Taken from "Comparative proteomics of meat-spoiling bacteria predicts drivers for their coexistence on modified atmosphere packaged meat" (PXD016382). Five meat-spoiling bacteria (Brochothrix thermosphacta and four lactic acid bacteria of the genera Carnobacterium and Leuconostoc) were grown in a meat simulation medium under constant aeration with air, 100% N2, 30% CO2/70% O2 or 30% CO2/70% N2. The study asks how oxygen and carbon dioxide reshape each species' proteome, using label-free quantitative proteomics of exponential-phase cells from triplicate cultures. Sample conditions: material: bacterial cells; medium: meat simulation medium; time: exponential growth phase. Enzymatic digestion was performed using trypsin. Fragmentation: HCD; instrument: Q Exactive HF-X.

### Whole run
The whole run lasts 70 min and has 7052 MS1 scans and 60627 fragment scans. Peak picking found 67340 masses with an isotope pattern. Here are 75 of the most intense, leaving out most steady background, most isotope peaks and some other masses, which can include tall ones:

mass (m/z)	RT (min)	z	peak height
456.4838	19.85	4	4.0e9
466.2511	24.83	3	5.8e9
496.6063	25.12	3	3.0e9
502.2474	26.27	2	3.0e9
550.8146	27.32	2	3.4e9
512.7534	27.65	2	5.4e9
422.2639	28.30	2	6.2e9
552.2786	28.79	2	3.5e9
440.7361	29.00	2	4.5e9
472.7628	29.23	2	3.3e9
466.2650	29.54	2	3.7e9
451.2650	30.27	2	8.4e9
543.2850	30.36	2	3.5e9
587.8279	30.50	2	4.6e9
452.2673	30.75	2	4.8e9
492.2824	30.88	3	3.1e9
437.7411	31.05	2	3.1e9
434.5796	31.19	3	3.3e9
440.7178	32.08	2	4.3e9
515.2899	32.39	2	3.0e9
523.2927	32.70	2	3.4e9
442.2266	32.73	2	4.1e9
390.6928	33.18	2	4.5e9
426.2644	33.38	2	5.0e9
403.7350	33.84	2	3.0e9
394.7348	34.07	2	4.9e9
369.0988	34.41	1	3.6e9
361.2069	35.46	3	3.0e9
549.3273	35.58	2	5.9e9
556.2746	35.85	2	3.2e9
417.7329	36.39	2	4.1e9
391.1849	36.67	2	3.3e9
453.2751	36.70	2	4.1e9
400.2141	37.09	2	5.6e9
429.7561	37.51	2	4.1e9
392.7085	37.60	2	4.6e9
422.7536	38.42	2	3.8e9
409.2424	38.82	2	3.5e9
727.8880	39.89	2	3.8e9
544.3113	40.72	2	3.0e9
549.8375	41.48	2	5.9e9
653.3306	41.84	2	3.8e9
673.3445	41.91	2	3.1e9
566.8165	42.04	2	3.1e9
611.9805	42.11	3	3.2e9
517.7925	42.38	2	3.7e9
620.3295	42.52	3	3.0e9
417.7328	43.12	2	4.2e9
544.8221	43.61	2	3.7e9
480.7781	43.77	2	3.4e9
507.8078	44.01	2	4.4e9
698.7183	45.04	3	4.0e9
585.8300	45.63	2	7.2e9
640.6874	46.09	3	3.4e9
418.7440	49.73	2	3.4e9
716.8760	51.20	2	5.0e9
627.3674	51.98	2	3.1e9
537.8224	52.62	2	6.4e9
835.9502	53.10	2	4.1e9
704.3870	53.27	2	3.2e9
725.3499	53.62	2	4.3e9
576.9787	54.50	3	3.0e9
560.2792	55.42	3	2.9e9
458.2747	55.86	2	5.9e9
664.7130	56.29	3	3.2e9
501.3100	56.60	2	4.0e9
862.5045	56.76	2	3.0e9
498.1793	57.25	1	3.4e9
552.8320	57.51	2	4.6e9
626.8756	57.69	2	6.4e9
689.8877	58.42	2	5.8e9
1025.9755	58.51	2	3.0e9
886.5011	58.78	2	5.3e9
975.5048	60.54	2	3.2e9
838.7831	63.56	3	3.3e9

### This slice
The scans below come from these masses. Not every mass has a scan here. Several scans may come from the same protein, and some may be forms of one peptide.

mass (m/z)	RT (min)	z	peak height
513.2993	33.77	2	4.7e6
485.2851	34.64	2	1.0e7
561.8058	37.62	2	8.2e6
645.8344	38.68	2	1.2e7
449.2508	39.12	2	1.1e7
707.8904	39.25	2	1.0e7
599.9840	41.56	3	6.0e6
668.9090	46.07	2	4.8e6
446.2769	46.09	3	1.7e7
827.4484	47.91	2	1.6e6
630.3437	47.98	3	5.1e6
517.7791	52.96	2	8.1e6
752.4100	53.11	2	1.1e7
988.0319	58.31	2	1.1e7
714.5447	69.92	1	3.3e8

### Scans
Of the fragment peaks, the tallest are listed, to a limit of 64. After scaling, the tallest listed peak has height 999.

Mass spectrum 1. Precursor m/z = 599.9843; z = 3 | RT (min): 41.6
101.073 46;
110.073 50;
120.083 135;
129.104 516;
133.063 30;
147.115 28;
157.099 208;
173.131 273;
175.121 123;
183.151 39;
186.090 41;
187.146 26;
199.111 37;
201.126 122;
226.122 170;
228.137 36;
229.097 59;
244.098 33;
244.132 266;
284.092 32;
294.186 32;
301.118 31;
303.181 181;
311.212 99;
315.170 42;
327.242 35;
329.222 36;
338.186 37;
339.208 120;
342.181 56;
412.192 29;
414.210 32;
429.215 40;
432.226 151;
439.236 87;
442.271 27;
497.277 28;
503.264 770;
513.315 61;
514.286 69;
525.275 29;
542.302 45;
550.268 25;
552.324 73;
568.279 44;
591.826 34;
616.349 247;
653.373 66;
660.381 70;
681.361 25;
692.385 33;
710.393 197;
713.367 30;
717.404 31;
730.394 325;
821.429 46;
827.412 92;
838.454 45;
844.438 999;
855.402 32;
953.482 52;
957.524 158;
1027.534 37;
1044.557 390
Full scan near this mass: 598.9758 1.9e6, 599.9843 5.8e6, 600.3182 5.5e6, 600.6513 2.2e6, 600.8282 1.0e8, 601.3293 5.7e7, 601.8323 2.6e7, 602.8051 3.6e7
Sequences that fit:
* KVVDAFGQDQGTLTYR (prob. 90%)
Source protein: PASTA domain-containing protein (KII88_03800, A0AB35FYF2)
Fragment ions:
m/z 710.393: y6
m/z 120.083: imm F
m/z 175.121: y1
m/z 439.236: y3
m/z 552.324: y4
m/z 660.381: b6
m/z 653.373: y5
m/z 513.315: b5
m/z 953.482: y8
m/z 821.429: y7-NH3
m/z 101.073: imm Q
m/z 838.454: y7
m/z 338.186: y2
m/z 327.242: b3
m/z 692.385: y6-H2O
m/z 717.404: b7
m/z 442.271: b4

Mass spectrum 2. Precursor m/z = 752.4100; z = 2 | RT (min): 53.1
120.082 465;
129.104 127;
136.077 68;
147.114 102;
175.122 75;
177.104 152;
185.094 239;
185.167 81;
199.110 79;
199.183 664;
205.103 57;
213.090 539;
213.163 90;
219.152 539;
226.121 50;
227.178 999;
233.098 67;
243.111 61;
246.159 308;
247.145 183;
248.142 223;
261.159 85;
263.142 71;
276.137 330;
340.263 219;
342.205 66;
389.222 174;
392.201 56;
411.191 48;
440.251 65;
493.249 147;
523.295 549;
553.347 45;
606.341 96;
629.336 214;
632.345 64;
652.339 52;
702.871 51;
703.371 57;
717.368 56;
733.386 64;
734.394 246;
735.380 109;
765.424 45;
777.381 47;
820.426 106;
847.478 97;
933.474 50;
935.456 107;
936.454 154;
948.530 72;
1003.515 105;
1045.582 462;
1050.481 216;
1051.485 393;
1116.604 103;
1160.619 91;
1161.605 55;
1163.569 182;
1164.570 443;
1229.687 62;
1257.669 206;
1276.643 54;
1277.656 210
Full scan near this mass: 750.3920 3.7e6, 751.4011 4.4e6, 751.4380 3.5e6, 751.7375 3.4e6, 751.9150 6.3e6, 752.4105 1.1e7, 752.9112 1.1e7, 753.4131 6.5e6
Sequences that fit:
* VFPDPTIQITMNK (prob. 99%)
Source protein: PASTA domain-containing protein (KII88_03800, A0AB35FYF2)
Fragment ions:
m/z 523.295: y9^2
m/z 219.152: a2
m/z 120.082: imm F
m/z 1045.582: y9
m/z 734.394: y6
m/z 629.336: y11^2
m/z 1257.669: y11
m/z 247.145: b2
m/z 493.249: y4
m/z 129.104: y1-H2O
m/z 147.114: y1
m/z 847.478: y7
m/z 606.341: y5
m/z 1160.619: y10
m/z 261.159: y2
m/z 948.530: y8
m/z 703.371: y12^2 13C
m/z 392.201: y3
m/z 717.368: y6-NH3
m/z 652.339: internal PDPTIQ
m/z 702.871: y12^2
m/z 411.191: internal PDPT

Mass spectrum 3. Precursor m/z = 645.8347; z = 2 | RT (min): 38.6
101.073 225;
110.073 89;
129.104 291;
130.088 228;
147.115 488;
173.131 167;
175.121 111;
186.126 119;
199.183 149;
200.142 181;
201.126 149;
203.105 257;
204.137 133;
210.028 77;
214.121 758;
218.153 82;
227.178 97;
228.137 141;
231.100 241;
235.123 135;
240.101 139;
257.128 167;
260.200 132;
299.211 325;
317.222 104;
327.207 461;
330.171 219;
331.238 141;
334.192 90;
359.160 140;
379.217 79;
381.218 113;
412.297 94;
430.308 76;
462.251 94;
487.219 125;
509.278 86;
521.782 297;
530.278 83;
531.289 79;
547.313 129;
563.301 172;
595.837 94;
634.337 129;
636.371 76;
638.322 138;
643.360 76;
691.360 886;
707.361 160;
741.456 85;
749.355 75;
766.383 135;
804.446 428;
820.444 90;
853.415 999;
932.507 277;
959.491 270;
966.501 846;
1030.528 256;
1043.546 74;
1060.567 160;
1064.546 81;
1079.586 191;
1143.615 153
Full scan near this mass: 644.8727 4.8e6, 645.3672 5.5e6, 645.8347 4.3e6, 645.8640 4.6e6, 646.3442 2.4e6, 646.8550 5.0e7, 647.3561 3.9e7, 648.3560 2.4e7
Sequences that fit:
* TEQQLGATTWR (prob. 99%)
Source protein: PASTA domain-containing protein (KII88_03800, A0AB35FYF2)
Fragment ions:
m/z 691.360: y6
m/z 804.446: y7
m/z 521.782: y9-H2O^2
m/z 932.507: y8
m/z 203.105: a2
m/z 231.100: b2
m/z 101.073: imm Q
m/z 563.301: y4
m/z 1060.567: y9
m/z 359.160: b3
m/z 634.337: y5
m/z 487.219: b4
m/z 175.121: y1
m/z 462.251: y3
m/z 1043.546: y9-NH3

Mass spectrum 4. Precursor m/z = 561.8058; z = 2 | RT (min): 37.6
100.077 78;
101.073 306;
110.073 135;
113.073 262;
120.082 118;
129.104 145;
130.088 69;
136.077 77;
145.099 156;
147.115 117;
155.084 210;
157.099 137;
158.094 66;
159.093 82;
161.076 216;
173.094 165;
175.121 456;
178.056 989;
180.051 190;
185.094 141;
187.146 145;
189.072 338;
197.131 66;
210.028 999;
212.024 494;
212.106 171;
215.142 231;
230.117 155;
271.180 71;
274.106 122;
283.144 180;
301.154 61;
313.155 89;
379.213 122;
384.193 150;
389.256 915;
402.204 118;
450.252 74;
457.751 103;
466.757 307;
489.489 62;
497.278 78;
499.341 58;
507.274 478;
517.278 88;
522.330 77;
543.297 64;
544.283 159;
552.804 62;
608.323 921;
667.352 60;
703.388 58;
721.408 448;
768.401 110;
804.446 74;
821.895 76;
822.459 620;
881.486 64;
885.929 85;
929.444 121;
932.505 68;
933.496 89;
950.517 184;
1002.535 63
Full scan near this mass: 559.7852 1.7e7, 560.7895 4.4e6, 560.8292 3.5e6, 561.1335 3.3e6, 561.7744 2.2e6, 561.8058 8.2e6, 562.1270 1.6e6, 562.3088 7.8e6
Sequences that fit:
* ATQTLTGAGFR (prob. 99%)
Source protein: PASTA domain-containing protein (KII88_03800, A0AB35FYF2)
Fragment ions:
m/z 608.323: y6
m/z 822.459: y8
m/z 507.274: y5
m/z 175.121: y1
m/z 721.408: y7
m/z 466.757: y9-H2O^2
m/z 101.073: imm Q
m/z 215.142: internal TL
m/z 155.084: b2-H2O
m/z 950.517: y9
m/z 283.144: b3-H2O
m/z 212.106: internal TQ-H2O
m/z 173.094: b2
m/z 145.099: a2
m/z 230.117: internal TQ
m/z 384.193: b4-H2O
m/z 187.146: internal TL-CO
m/z 379.213: y3
m/z 402.204: b4
m/z 120.082: imm F
m/z 933.496: y9-NH3
m/z 517.278: y10-H2O^2
m/z 497.278: b5-H2O
m/z 450.252: y4
m/z 804.446: y8-H2O
m/z 932.505: y9-H2O
m/z 197.131: internal TL-H2O
m/z 158.094: y1-NH3
m/z 552.804: p-H2O^2
m/z 301.154: b3

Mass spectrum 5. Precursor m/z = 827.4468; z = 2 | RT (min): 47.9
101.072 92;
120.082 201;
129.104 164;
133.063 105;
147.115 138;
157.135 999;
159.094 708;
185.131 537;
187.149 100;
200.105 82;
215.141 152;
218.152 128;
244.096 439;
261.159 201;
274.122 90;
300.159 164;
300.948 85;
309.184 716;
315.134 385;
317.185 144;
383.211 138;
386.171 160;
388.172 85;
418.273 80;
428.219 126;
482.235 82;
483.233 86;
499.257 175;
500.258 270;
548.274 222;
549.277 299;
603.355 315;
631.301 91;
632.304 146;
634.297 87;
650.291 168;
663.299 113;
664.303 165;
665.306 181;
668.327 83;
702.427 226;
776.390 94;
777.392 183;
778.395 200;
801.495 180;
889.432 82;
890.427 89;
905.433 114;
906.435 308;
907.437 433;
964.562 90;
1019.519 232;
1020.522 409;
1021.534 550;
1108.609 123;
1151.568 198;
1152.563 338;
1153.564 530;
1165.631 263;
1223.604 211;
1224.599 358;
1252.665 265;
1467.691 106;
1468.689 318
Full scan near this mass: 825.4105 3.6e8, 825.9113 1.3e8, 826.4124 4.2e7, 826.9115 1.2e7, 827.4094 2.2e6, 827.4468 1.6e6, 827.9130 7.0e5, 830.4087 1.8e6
Sequences that fit:
* LTWSGSGYVVGQTVAK isolated at M+1 (prob. 99%)
Source protein: PASTA domain-containing protein (KII88_03800, A0AB35FYF2)
Fragment ions:
m/z 159.094: imm W
m/z 603.355: y6
m/z 1252.665: y13
m/z 1165.631: y12
m/z 702.427: y7
m/z 801.495: y8
m/z 129.104: y1-H2O
m/z 215.141: b2
m/z 632.304: b6
m/z 147.115: y1
m/z 383.211: b3-H2O
m/z 218.152: y2
m/z 1108.609: y11
m/z 187.149: a2
m/z 101.072: imm Q
m/z 964.562: y9
m/z 418.273: y4

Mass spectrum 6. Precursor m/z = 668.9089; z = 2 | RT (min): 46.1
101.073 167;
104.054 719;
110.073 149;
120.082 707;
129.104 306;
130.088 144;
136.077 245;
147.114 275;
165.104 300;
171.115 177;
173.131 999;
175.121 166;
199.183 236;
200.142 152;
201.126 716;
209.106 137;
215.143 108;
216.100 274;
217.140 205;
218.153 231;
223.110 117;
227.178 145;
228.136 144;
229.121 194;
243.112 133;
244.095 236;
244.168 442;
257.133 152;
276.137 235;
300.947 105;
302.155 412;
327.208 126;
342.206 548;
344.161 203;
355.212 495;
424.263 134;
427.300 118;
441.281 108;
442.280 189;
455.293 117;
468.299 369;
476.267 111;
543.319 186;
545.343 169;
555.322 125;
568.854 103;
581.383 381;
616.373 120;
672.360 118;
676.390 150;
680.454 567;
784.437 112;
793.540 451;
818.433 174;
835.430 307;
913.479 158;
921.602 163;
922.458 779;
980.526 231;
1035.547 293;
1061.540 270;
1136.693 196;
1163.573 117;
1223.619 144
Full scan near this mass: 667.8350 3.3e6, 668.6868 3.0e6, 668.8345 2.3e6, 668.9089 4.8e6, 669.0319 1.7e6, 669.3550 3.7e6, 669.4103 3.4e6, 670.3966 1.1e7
Sequences that fit:
* SLTNQLVILHAK (prob. 99%)
Source protein: PASTA domain-containing protein (KII88_03800, A0AB35FYF2)
Fragment ions:
m/z 173.131: a2
m/z 201.126: b2
m/z 680.454: y6
m/z 355.212: y3
m/z 793.540: y7
m/z 581.383: y5
m/z 468.299: y4
m/z 129.104: y1-H2O
m/z 147.114: y1
m/z 218.153: y2
m/z 344.161: internal TNQ
m/z 1136.693: y10
m/z 101.073: imm Q
m/z 921.602: y8
m/z 200.142: y2-H2O
m/z 110.073: imm H
m/z 130.088: y1-NH3
m/z 568.854: y10^2
Probably mixed in: LGMLSYETPTPK, charge 2, m/z 668.85; its peaks: b2 171.115, y2 244.168, b3 302.155, y5 543.319, y6 672.360, y7 835.430, y8 922.458, y9 1035.547, y11 1223.619

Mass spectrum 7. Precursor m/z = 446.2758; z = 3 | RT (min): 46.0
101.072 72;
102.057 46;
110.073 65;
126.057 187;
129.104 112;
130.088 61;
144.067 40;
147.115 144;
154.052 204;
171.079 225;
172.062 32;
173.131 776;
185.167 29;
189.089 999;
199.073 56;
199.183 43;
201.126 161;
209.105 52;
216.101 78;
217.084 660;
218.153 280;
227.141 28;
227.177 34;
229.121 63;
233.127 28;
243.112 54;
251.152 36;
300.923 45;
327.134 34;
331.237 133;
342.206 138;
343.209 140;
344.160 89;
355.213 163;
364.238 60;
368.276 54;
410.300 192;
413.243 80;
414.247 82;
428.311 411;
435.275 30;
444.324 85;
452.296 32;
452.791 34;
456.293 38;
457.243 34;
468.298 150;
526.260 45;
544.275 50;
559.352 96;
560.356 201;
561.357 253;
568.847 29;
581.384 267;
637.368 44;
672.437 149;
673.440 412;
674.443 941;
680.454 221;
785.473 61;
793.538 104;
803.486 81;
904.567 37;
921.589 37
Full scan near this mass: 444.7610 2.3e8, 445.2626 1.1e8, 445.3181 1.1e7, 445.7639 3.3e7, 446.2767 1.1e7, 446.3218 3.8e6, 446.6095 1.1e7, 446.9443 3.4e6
The same neutral mass as scan 6, in a different charge state and at about the same time. Recurring here: scan 6's y1, y2, y3, y4, y5, y6, y7 and y10^2.
Sequences that fit:
* SLTNQLVILHAK (prob. 99%)
Source protein: PASTA domain-containing protein (KII88_03800, A0AB35FYF2)
Fragment ions:
m/z 173.131: a2
m/z 218.153: y2
m/z 581.384: y5
m/z 680.454: y6
m/z 355.213: y3
m/z 201.126: b2
m/z 468.298: y4
m/z 147.115: y1
m/z 129.104: y1-H2O
m/z 793.538: y7
m/z 344.160: internal TNQ
m/z 101.072: imm Q
m/z 110.073: imm H
m/z 130.088: y1-NH3
m/z 364.238: internal ILH
m/z 544.275: b5
m/z 904.567: y8-NH3
m/z 452.791: y8-NH3^2
m/z 457.243: internal LTNQ
m/z 435.275: internal ILHA
m/z 568.847: y10^2
Probably mixed in: SELDILAK, charge 2, m/z 444.76; its peaks: b2 217.084, y3 331.237, y4 444.324, y5 559.352, y6 672.437

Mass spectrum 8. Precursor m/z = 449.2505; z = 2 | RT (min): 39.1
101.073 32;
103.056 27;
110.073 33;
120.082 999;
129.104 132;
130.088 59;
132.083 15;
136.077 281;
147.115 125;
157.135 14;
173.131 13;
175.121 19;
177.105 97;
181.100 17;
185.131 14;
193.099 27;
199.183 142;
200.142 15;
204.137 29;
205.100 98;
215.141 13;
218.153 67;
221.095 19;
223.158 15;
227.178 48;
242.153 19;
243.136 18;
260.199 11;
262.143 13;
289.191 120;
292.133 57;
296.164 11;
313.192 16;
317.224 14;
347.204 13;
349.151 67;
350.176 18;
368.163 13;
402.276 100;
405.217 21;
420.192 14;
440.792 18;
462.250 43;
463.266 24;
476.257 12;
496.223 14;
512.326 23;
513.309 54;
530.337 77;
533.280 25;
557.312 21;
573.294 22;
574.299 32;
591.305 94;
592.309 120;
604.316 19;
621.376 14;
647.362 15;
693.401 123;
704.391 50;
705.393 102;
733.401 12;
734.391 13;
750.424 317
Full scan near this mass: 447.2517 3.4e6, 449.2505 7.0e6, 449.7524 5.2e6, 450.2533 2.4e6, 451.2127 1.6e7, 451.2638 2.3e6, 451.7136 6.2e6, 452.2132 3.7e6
Sequences that fit:
* FGYQIAAK (prob. 99%)
Source protein: PASTA domain-containing protein (KII88_03800, A0AB35FYF2)
Fragment ions:
m/z 120.082: imm F
m/z 750.424: y7
m/z 136.077: imm Y
m/z 129.104: y1-H2O
m/z 147.115: y1
m/z 693.401: y6
m/z 289.191: y3
m/z 402.276: y4
m/z 205.100: b2
m/z 177.105: a2
m/z 591.305: b5-H2O
m/z 530.337: y5
m/z 218.153: y2
m/z 130.088: y1-NH3
m/z 292.133: internal YQ
m/z 513.309: y5-NH3
m/z 101.073: imm Q
m/z 193.099: internal GY-CO
m/z 405.217: internal YQI
m/z 242.153: internal QI
m/z 221.095: internal GY
m/z 313.192: internal QIA
m/z 200.142: y2-H2O
m/z 157.135: internal IA-CO
m/z 496.223: b4
m/z 185.131: internal IA
m/z 347.204: y6^2
m/z 368.163: b3
m/z 733.401: y7-NH3
m/z 476.257: internal YQIA

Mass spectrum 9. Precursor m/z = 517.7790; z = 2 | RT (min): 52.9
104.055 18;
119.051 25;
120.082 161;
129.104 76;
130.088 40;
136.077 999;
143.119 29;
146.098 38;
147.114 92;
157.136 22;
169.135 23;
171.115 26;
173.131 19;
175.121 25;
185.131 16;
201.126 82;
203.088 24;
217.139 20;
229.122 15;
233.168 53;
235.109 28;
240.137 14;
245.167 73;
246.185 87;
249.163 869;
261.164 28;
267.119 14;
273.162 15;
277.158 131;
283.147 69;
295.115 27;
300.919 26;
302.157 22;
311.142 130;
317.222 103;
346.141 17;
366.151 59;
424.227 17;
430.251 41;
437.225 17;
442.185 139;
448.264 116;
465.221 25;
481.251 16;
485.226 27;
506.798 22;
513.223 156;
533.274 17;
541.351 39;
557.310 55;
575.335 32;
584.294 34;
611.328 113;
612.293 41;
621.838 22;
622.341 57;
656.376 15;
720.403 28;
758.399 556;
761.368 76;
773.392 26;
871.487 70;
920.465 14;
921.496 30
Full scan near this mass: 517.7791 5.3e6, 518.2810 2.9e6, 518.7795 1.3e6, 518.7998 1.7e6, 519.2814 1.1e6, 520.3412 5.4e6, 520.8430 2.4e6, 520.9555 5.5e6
Sequences that fit:
* YIFYMAVK (prob. 99%)
Source protein: PASTA domain-containing protein (KII88_03800, A0AB35FYF2)
Fragment ions:
m/z 136.077: imm Y
m/z 249.163: a2
m/z 758.399: y6
m/z 120.082: imm F
m/z 513.223: internal FYMA
m/z 442.185: internal FYM
m/z 277.158: b2
m/z 311.142: internal FY
m/z 448.264: y4
m/z 611.328: y5
m/z 317.222: y3
m/z 147.114: y1
m/z 246.185: y2
m/z 129.104: y1-H2O
m/z 871.487: y7
m/z 283.147: internal FY-CO
m/z 366.151: internal YMA
m/z 233.168: internal IF-CO
m/z 430.251: y4-H2O
m/z 130.088: y1-NH3
m/z 143.119: internal AV-CO
m/z 261.164: internal IF
m/z 295.115: internal YM
m/z 171.115: internal AV
m/z 465.221: internal YMAV
m/z 203.088: internal MA
m/z 302.157: internal MAV
m/z 104.055: imm M
m/z 424.227: b3
m/z 267.119: internal YM-CO

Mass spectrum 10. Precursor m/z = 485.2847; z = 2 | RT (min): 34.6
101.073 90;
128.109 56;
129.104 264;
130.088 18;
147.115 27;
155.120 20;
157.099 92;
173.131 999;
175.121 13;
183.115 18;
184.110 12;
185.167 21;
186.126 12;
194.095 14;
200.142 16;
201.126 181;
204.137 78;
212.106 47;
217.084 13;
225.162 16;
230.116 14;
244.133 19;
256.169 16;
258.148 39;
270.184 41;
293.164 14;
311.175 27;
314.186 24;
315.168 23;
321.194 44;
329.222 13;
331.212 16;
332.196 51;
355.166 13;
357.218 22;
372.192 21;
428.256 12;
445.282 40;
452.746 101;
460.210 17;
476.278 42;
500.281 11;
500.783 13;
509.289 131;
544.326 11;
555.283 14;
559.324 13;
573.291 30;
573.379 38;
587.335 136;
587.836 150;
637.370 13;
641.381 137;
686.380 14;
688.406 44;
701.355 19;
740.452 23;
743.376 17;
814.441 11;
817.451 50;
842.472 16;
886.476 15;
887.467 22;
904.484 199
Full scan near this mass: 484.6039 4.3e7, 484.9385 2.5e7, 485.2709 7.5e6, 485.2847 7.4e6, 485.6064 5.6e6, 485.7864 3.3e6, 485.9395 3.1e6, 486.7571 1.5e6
Sequences that fit:
* QTVPNVVGR (prob. 90%)
Source protein: PASTA domain-containing protein (KII88_03800, A0AB35FYF2)
Fragment ions:
m/z 641.381: y6
m/z 101.073: a1
m/z 212.106: b2-H2O
m/z 321.194: y6^2
m/z 476.278: p-H2O^2
m/z 311.175: b3-H2O
m/z 314.186: y3-NH3
m/z 740.452: y7
m/z 331.212: y3
m/z 230.116: b2
m/z 175.121: y1
m/z 544.326: y5

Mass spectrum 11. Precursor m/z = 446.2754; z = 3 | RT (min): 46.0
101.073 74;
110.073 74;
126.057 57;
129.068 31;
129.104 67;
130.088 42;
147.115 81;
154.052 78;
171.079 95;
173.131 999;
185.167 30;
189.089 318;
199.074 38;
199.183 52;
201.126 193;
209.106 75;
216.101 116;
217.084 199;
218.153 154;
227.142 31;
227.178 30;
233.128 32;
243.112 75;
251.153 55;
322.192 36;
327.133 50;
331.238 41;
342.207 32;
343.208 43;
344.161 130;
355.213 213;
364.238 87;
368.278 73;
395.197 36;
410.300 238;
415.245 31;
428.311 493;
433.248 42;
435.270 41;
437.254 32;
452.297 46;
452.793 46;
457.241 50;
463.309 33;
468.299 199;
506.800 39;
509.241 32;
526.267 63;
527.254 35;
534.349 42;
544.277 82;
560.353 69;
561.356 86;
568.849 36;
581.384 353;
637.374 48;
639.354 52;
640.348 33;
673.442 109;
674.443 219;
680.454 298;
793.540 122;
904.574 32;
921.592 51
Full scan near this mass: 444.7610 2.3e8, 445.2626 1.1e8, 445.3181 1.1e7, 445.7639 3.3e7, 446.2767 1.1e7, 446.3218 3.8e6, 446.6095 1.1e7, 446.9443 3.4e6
Same neutral mass as scan 6, at another charge and at about the same time. Recurring here: that scan's y2, y3, y4, y5, y6, y7, y8 and y10^2.
Sequences that fit:
* SLTNQLVILHAK (prob. 99%)
Source protein: PASTA domain-containing protein (KII88_03800, A0AB35FYF2)
Fragment ions:
m/z 173.131: a2
m/z 581.384: y5
m/z 680.454: y6
m/z 355.213: y3
m/z 468.299: y4
m/z 201.126: b2
m/z 218.153: y2
m/z 344.161: internal TNQ
m/z 793.540: y7
m/z 216.101: internal TN
m/z 364.238: internal ILH
m/z 544.277: b5
m/z 147.115: y1
m/z 209.106: internal HA
m/z 243.112: internal NQ
m/z 101.073: imm Q
m/z 110.073: imm H
m/z 129.104: y1-H2O
m/z 526.267: b5-H2O
m/z 251.153: internal LH
m/z 639.354: b6-H2O
m/z 199.183: internal IL-CO
m/z 921.592: y8
m/z 452.793: y8-NH3^2
m/z 130.088: y1-NH3
m/z 568.849: y10^2
m/z 322.192: internal LHA
m/z 527.254: b5-NH3
m/z 463.309: internal VILH
m/z 904.574: y8-NH3
m/z 227.178: internal IL

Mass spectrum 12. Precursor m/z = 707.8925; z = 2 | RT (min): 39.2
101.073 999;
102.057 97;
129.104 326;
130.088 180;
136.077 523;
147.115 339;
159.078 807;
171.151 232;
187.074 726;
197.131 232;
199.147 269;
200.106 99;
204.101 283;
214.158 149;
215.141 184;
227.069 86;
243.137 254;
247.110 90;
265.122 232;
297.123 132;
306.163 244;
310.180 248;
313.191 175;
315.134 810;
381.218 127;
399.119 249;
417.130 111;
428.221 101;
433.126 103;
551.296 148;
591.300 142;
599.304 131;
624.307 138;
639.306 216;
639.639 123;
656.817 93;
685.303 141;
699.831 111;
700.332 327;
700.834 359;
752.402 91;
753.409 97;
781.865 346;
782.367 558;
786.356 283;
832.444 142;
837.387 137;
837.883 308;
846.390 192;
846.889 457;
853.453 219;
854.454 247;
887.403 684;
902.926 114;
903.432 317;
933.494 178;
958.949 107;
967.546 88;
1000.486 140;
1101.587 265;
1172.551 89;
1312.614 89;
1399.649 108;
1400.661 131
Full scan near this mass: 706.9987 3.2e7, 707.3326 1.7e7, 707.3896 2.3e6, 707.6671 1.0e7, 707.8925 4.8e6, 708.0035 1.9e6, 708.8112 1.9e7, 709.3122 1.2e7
Sequences that fit:
* VVNPATGAIMQQGK isolated at M+1 (prob. 85%)
* other (prob. 15%)
Source protein: PASTA domain-containing protein (KII88_03800, A0AB35FYF2)
Fragment ions:
m/z 101.073: imm Q
m/z 147.115: y1
m/z 129.104: y1-H2O
m/z 199.147: b2
m/z 1101.587: y11
m/z 171.151: a2
m/z 130.088: y1-NH3
m/z 933.494: y9
m/z 313.191: b3
m/z 551.296: y11^2
m/z 832.444: y8
m/z 591.300: y5

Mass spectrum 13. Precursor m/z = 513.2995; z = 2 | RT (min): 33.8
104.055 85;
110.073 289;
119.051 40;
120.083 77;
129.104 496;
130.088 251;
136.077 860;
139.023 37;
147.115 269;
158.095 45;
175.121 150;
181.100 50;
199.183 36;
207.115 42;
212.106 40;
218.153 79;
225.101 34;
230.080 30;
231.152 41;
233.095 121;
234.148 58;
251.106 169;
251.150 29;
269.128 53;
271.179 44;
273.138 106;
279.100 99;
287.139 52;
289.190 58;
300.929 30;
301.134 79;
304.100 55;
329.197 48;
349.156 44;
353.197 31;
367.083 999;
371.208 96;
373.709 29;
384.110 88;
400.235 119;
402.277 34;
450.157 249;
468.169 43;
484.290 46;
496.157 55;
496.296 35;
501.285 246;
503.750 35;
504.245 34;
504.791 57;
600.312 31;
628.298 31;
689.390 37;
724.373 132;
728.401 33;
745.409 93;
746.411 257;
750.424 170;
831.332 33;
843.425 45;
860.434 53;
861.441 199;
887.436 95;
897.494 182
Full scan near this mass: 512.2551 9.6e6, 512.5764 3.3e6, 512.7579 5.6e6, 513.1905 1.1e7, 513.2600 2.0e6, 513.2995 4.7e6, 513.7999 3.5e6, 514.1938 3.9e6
Against scan 8, this peptide measures about 128.10 Da heavier. The peaks in common include that scan's y1, y2, y3, y4 and y7.
Sequences that fit:
* KFGYQIAAK (prob. 99%)
Source protein: PASTA domain-containing protein (KII88_03800, A0AB35FYF2)
Fragment ions:
m/z 136.077: imm Y
m/z 129.104: y1-H2O
m/z 147.115: y1
m/z 130.088: y1-NH3
m/z 897.494: y8
m/z 750.424: y7
m/z 218.153: y2
m/z 120.083: imm F
m/z 289.190: y3
m/z 504.791: p-NH3^2
m/z 349.156: internal GYQ
m/z 271.179: y3-H2O
m/z 402.277: y4

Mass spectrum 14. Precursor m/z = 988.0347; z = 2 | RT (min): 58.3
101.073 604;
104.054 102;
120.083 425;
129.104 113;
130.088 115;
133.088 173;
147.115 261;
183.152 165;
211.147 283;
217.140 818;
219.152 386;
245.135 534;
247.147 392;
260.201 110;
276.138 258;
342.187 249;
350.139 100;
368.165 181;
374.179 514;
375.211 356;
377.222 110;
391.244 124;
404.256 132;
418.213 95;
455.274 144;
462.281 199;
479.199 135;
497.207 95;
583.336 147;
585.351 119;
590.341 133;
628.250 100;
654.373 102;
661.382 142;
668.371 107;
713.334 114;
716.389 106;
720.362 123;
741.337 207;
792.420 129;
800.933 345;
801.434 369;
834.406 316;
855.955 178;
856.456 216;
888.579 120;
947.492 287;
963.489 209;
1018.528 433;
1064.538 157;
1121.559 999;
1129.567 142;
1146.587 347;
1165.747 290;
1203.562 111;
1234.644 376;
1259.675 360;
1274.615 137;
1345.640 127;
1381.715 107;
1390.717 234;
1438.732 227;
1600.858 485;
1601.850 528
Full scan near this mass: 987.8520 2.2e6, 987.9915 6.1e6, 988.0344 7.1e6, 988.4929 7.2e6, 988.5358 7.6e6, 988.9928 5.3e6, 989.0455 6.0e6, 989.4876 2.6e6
Sequences that fit:
* VFQPLMLQALNNSDSAVK (prob. 99%)
Source protein: PASTA domain-containing protein (KII88_03800, A0AB35FYF2)
Fragment ions:
m/z 101.073: imm Q
m/z 1601.850: y15 13C
m/z 1600.858: y15
m/z 1018.528: y10
m/z 120.083: imm F
m/z 247.147: b2
m/z 219.152: a2
m/z 801.434: y15^2 13C
m/z 1259.675: y12
m/z 375.211: b3
m/z 1146.587: y11
m/z 800.933: y15^2
m/z 834.406: y8
m/z 947.492: y9
m/z 147.115: y1
m/z 342.187: internal PLM
m/z 1390.717: y13
m/z 856.456: y16-NH3^2
m/z 855.955: y16-H2O^2
m/z 583.336: internal PLMLQ
m/z 455.274: internal PLML
m/z 1129.567: y11-NH3
m/z 404.256: y4
m/z 792.420: y15-NH3^2
m/z 720.362: y7
m/z 585.351: b5
m/z 130.088: y1-NH3
m/z 129.104: y1-H2O
m/z 716.389: b6
m/z 104.054: imm M
m/z 654.373: internal PLMLQA
Probably mixed in: MIEYGFIGTGNMAQAMIK, charge 2, m/z 987.99; its peaks: b2 245.135, y2 260.201, b3 374.179, y3 391.244, y4 462.281, y5 590.341, y6 661.382, b6 741.337, y9 963.489, y10 1064.538, y11 1121.559, y12 1234.644, y13 1381.715, y14 1438.732

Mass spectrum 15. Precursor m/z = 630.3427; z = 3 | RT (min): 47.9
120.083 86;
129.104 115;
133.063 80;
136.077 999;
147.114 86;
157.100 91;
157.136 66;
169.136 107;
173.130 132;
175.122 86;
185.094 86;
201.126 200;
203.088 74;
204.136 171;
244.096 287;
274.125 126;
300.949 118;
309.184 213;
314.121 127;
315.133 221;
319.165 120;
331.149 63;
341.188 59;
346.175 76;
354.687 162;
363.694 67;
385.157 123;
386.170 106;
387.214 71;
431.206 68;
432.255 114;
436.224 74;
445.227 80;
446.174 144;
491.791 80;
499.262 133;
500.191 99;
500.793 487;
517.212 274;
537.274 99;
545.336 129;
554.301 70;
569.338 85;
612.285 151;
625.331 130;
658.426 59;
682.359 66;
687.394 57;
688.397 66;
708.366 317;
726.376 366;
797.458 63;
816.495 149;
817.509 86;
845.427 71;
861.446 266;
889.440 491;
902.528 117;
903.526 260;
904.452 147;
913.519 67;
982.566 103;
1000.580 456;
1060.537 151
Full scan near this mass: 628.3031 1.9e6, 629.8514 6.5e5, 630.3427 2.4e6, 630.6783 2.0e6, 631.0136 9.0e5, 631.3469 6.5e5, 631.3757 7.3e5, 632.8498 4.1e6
Sequences that fit:
* WRPNATYPSGTLLIDGK (prob. 99%)
Source protein: PASTA domain-containing protein (KII88_03800, A0AB35FYF2)
Fragment ions:
m/z 136.077: imm Y
m/z 889.440: b7
m/z 500.793: y10^2
m/z 1000.580: y10
m/z 726.376: b6
m/z 708.366: b6-H2O
m/z 861.446: a7
m/z 903.526: y9
m/z 204.136: y2
m/z 354.687: b6-H2O^2
m/z 816.495: y8
m/z 625.331: b5
m/z 545.336: y5
m/z 319.165: y3
m/z 129.104: y1-H2O
m/z 432.255: y4
m/z 982.566: y10-H2O
m/z 537.274: b9^2
m/z 157.100: internal PS-CO
m/z 147.114: y1
m/z 185.094: internal PS
m/z 569.338: internal PSGTLL
m/z 445.227: b7^2
m/z 491.791: y10-H2O^2
m/z 436.224: b7-H2O^2
m/z 363.694: b6^2
m/z 658.426: y6

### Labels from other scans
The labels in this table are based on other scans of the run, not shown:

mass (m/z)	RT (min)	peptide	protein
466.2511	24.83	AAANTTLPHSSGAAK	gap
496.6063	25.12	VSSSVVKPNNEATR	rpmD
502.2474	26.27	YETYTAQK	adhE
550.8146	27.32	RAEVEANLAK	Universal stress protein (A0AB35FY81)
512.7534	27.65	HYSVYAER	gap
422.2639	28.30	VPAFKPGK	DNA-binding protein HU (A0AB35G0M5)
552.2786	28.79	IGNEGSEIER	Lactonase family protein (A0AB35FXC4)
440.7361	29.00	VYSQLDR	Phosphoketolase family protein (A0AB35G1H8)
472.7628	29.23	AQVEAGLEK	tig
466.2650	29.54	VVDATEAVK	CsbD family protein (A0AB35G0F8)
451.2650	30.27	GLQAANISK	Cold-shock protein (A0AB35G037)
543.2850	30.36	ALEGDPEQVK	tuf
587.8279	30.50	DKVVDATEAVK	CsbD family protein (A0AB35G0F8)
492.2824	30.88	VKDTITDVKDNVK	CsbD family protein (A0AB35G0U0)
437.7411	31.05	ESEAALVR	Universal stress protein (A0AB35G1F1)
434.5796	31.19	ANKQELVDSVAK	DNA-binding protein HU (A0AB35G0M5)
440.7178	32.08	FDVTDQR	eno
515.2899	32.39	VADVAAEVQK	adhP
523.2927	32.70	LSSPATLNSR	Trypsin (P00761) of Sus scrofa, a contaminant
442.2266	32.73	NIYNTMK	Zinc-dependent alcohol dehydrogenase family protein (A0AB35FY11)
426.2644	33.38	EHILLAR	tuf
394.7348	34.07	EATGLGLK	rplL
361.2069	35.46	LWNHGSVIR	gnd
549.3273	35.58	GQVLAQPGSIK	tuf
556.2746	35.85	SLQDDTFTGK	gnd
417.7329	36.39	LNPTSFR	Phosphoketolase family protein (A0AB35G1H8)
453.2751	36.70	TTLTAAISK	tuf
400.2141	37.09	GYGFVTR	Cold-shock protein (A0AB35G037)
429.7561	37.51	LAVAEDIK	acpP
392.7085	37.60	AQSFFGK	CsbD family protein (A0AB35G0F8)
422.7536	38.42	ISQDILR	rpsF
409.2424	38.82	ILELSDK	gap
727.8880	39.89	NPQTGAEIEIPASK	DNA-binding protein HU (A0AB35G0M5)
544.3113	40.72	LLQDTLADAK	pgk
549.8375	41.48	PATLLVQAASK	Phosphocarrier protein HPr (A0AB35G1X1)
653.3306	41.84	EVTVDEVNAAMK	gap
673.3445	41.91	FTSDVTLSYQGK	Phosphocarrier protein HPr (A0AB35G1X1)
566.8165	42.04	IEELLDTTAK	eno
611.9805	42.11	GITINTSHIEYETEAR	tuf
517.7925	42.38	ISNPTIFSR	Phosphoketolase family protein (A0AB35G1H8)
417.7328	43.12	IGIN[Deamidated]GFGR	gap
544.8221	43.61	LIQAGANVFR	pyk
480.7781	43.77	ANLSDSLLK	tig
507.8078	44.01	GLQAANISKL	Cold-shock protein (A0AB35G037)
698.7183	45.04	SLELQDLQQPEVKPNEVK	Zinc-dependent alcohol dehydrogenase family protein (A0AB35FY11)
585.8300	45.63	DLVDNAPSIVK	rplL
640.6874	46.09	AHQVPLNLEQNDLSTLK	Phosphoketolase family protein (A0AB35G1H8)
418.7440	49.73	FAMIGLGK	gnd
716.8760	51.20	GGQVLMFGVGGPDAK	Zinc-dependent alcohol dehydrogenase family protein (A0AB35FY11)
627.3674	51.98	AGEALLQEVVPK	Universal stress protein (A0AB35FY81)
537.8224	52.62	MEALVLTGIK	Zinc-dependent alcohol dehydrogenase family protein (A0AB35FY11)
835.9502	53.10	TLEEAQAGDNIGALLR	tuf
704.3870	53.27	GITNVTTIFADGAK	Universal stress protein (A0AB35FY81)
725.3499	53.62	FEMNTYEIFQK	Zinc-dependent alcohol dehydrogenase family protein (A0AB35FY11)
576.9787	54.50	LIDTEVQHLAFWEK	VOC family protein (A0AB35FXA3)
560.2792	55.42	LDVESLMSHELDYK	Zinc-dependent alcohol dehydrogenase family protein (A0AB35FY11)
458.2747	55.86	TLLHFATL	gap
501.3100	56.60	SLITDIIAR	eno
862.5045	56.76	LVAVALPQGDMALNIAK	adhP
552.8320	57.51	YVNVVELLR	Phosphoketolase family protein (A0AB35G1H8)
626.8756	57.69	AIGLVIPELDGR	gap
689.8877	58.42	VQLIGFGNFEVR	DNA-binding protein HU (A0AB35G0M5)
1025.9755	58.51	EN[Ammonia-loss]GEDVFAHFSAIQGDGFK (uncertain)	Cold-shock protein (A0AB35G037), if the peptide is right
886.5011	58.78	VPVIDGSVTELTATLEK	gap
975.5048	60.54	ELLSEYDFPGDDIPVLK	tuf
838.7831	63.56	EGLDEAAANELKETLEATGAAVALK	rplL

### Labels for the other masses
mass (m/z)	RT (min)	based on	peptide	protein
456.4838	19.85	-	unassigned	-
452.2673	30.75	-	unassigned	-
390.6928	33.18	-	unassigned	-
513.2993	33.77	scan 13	KFGYQIAAK	PASTA domain-containing protein (A0AB35FYF2)
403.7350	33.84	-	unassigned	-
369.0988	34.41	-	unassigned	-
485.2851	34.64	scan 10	QTVPNVVGR	PASTA domain-containing protein (A0AB35FYF2)
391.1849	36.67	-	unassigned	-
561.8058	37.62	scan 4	ATQTLTGAGFR	PASTA domain-containing protein (A0AB35FYF2)
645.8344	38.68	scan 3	TEQQLGATTWR	PASTA domain-containing protein (A0AB35FYF2)
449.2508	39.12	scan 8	FGYQIAAK	PASTA domain-containing protein (A0AB35FYF2)
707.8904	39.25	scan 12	VVNPATGAIMQQGK isolated at M+1	PASTA domain-containing protein (A0AB35FYF2)
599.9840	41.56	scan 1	KVVDAFGQDQGTLTYR	PASTA domain-containing protein (A0AB35FYF2)
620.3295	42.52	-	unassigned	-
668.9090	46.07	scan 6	SLTNQLVILHAK	PASTA domain-containing protein (A0AB35FYF2)
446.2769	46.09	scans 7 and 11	SLTNQLVILHAK	PASTA domain-containing protein (A0AB35FYF2)
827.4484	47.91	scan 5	LTWSGSGYVVGQTVAK isolated at M+1	PASTA domain-containing protein (A0AB35FYF2)
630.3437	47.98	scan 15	WRPNATYPSGTLLIDGK	PASTA domain-containing protein (A0AB35FYF2)
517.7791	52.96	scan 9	YIFYMAVK	PASTA domain-containing protein (A0AB35FYF2)
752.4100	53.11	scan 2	VFPDPTIQITMNK	PASTA domain-containing protein (A0AB35FYF2)
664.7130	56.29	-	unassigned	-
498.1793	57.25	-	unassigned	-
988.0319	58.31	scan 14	VFQPLMLQALNNSDSAVK	PASTA domain-containing protein (A0AB35FYF2)
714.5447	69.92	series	likely an ethoxylated polymer, in a series 44.026 Da apart in neutral mass	-

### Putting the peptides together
- Scans 1, 2, 3, 4, 5, 6, 7, 8, 9, 10, 11, 12, 13, 14 and 15: 13 peptides of PASTA domain-containing protein (KII88_03800, A0AB35FYF2). These scans cover residues 345-377, 391-401, 471-484, 522-530, 564-571, 575-605, 611-619, 624-634, 655-666 and 693-708 of its 726 residues.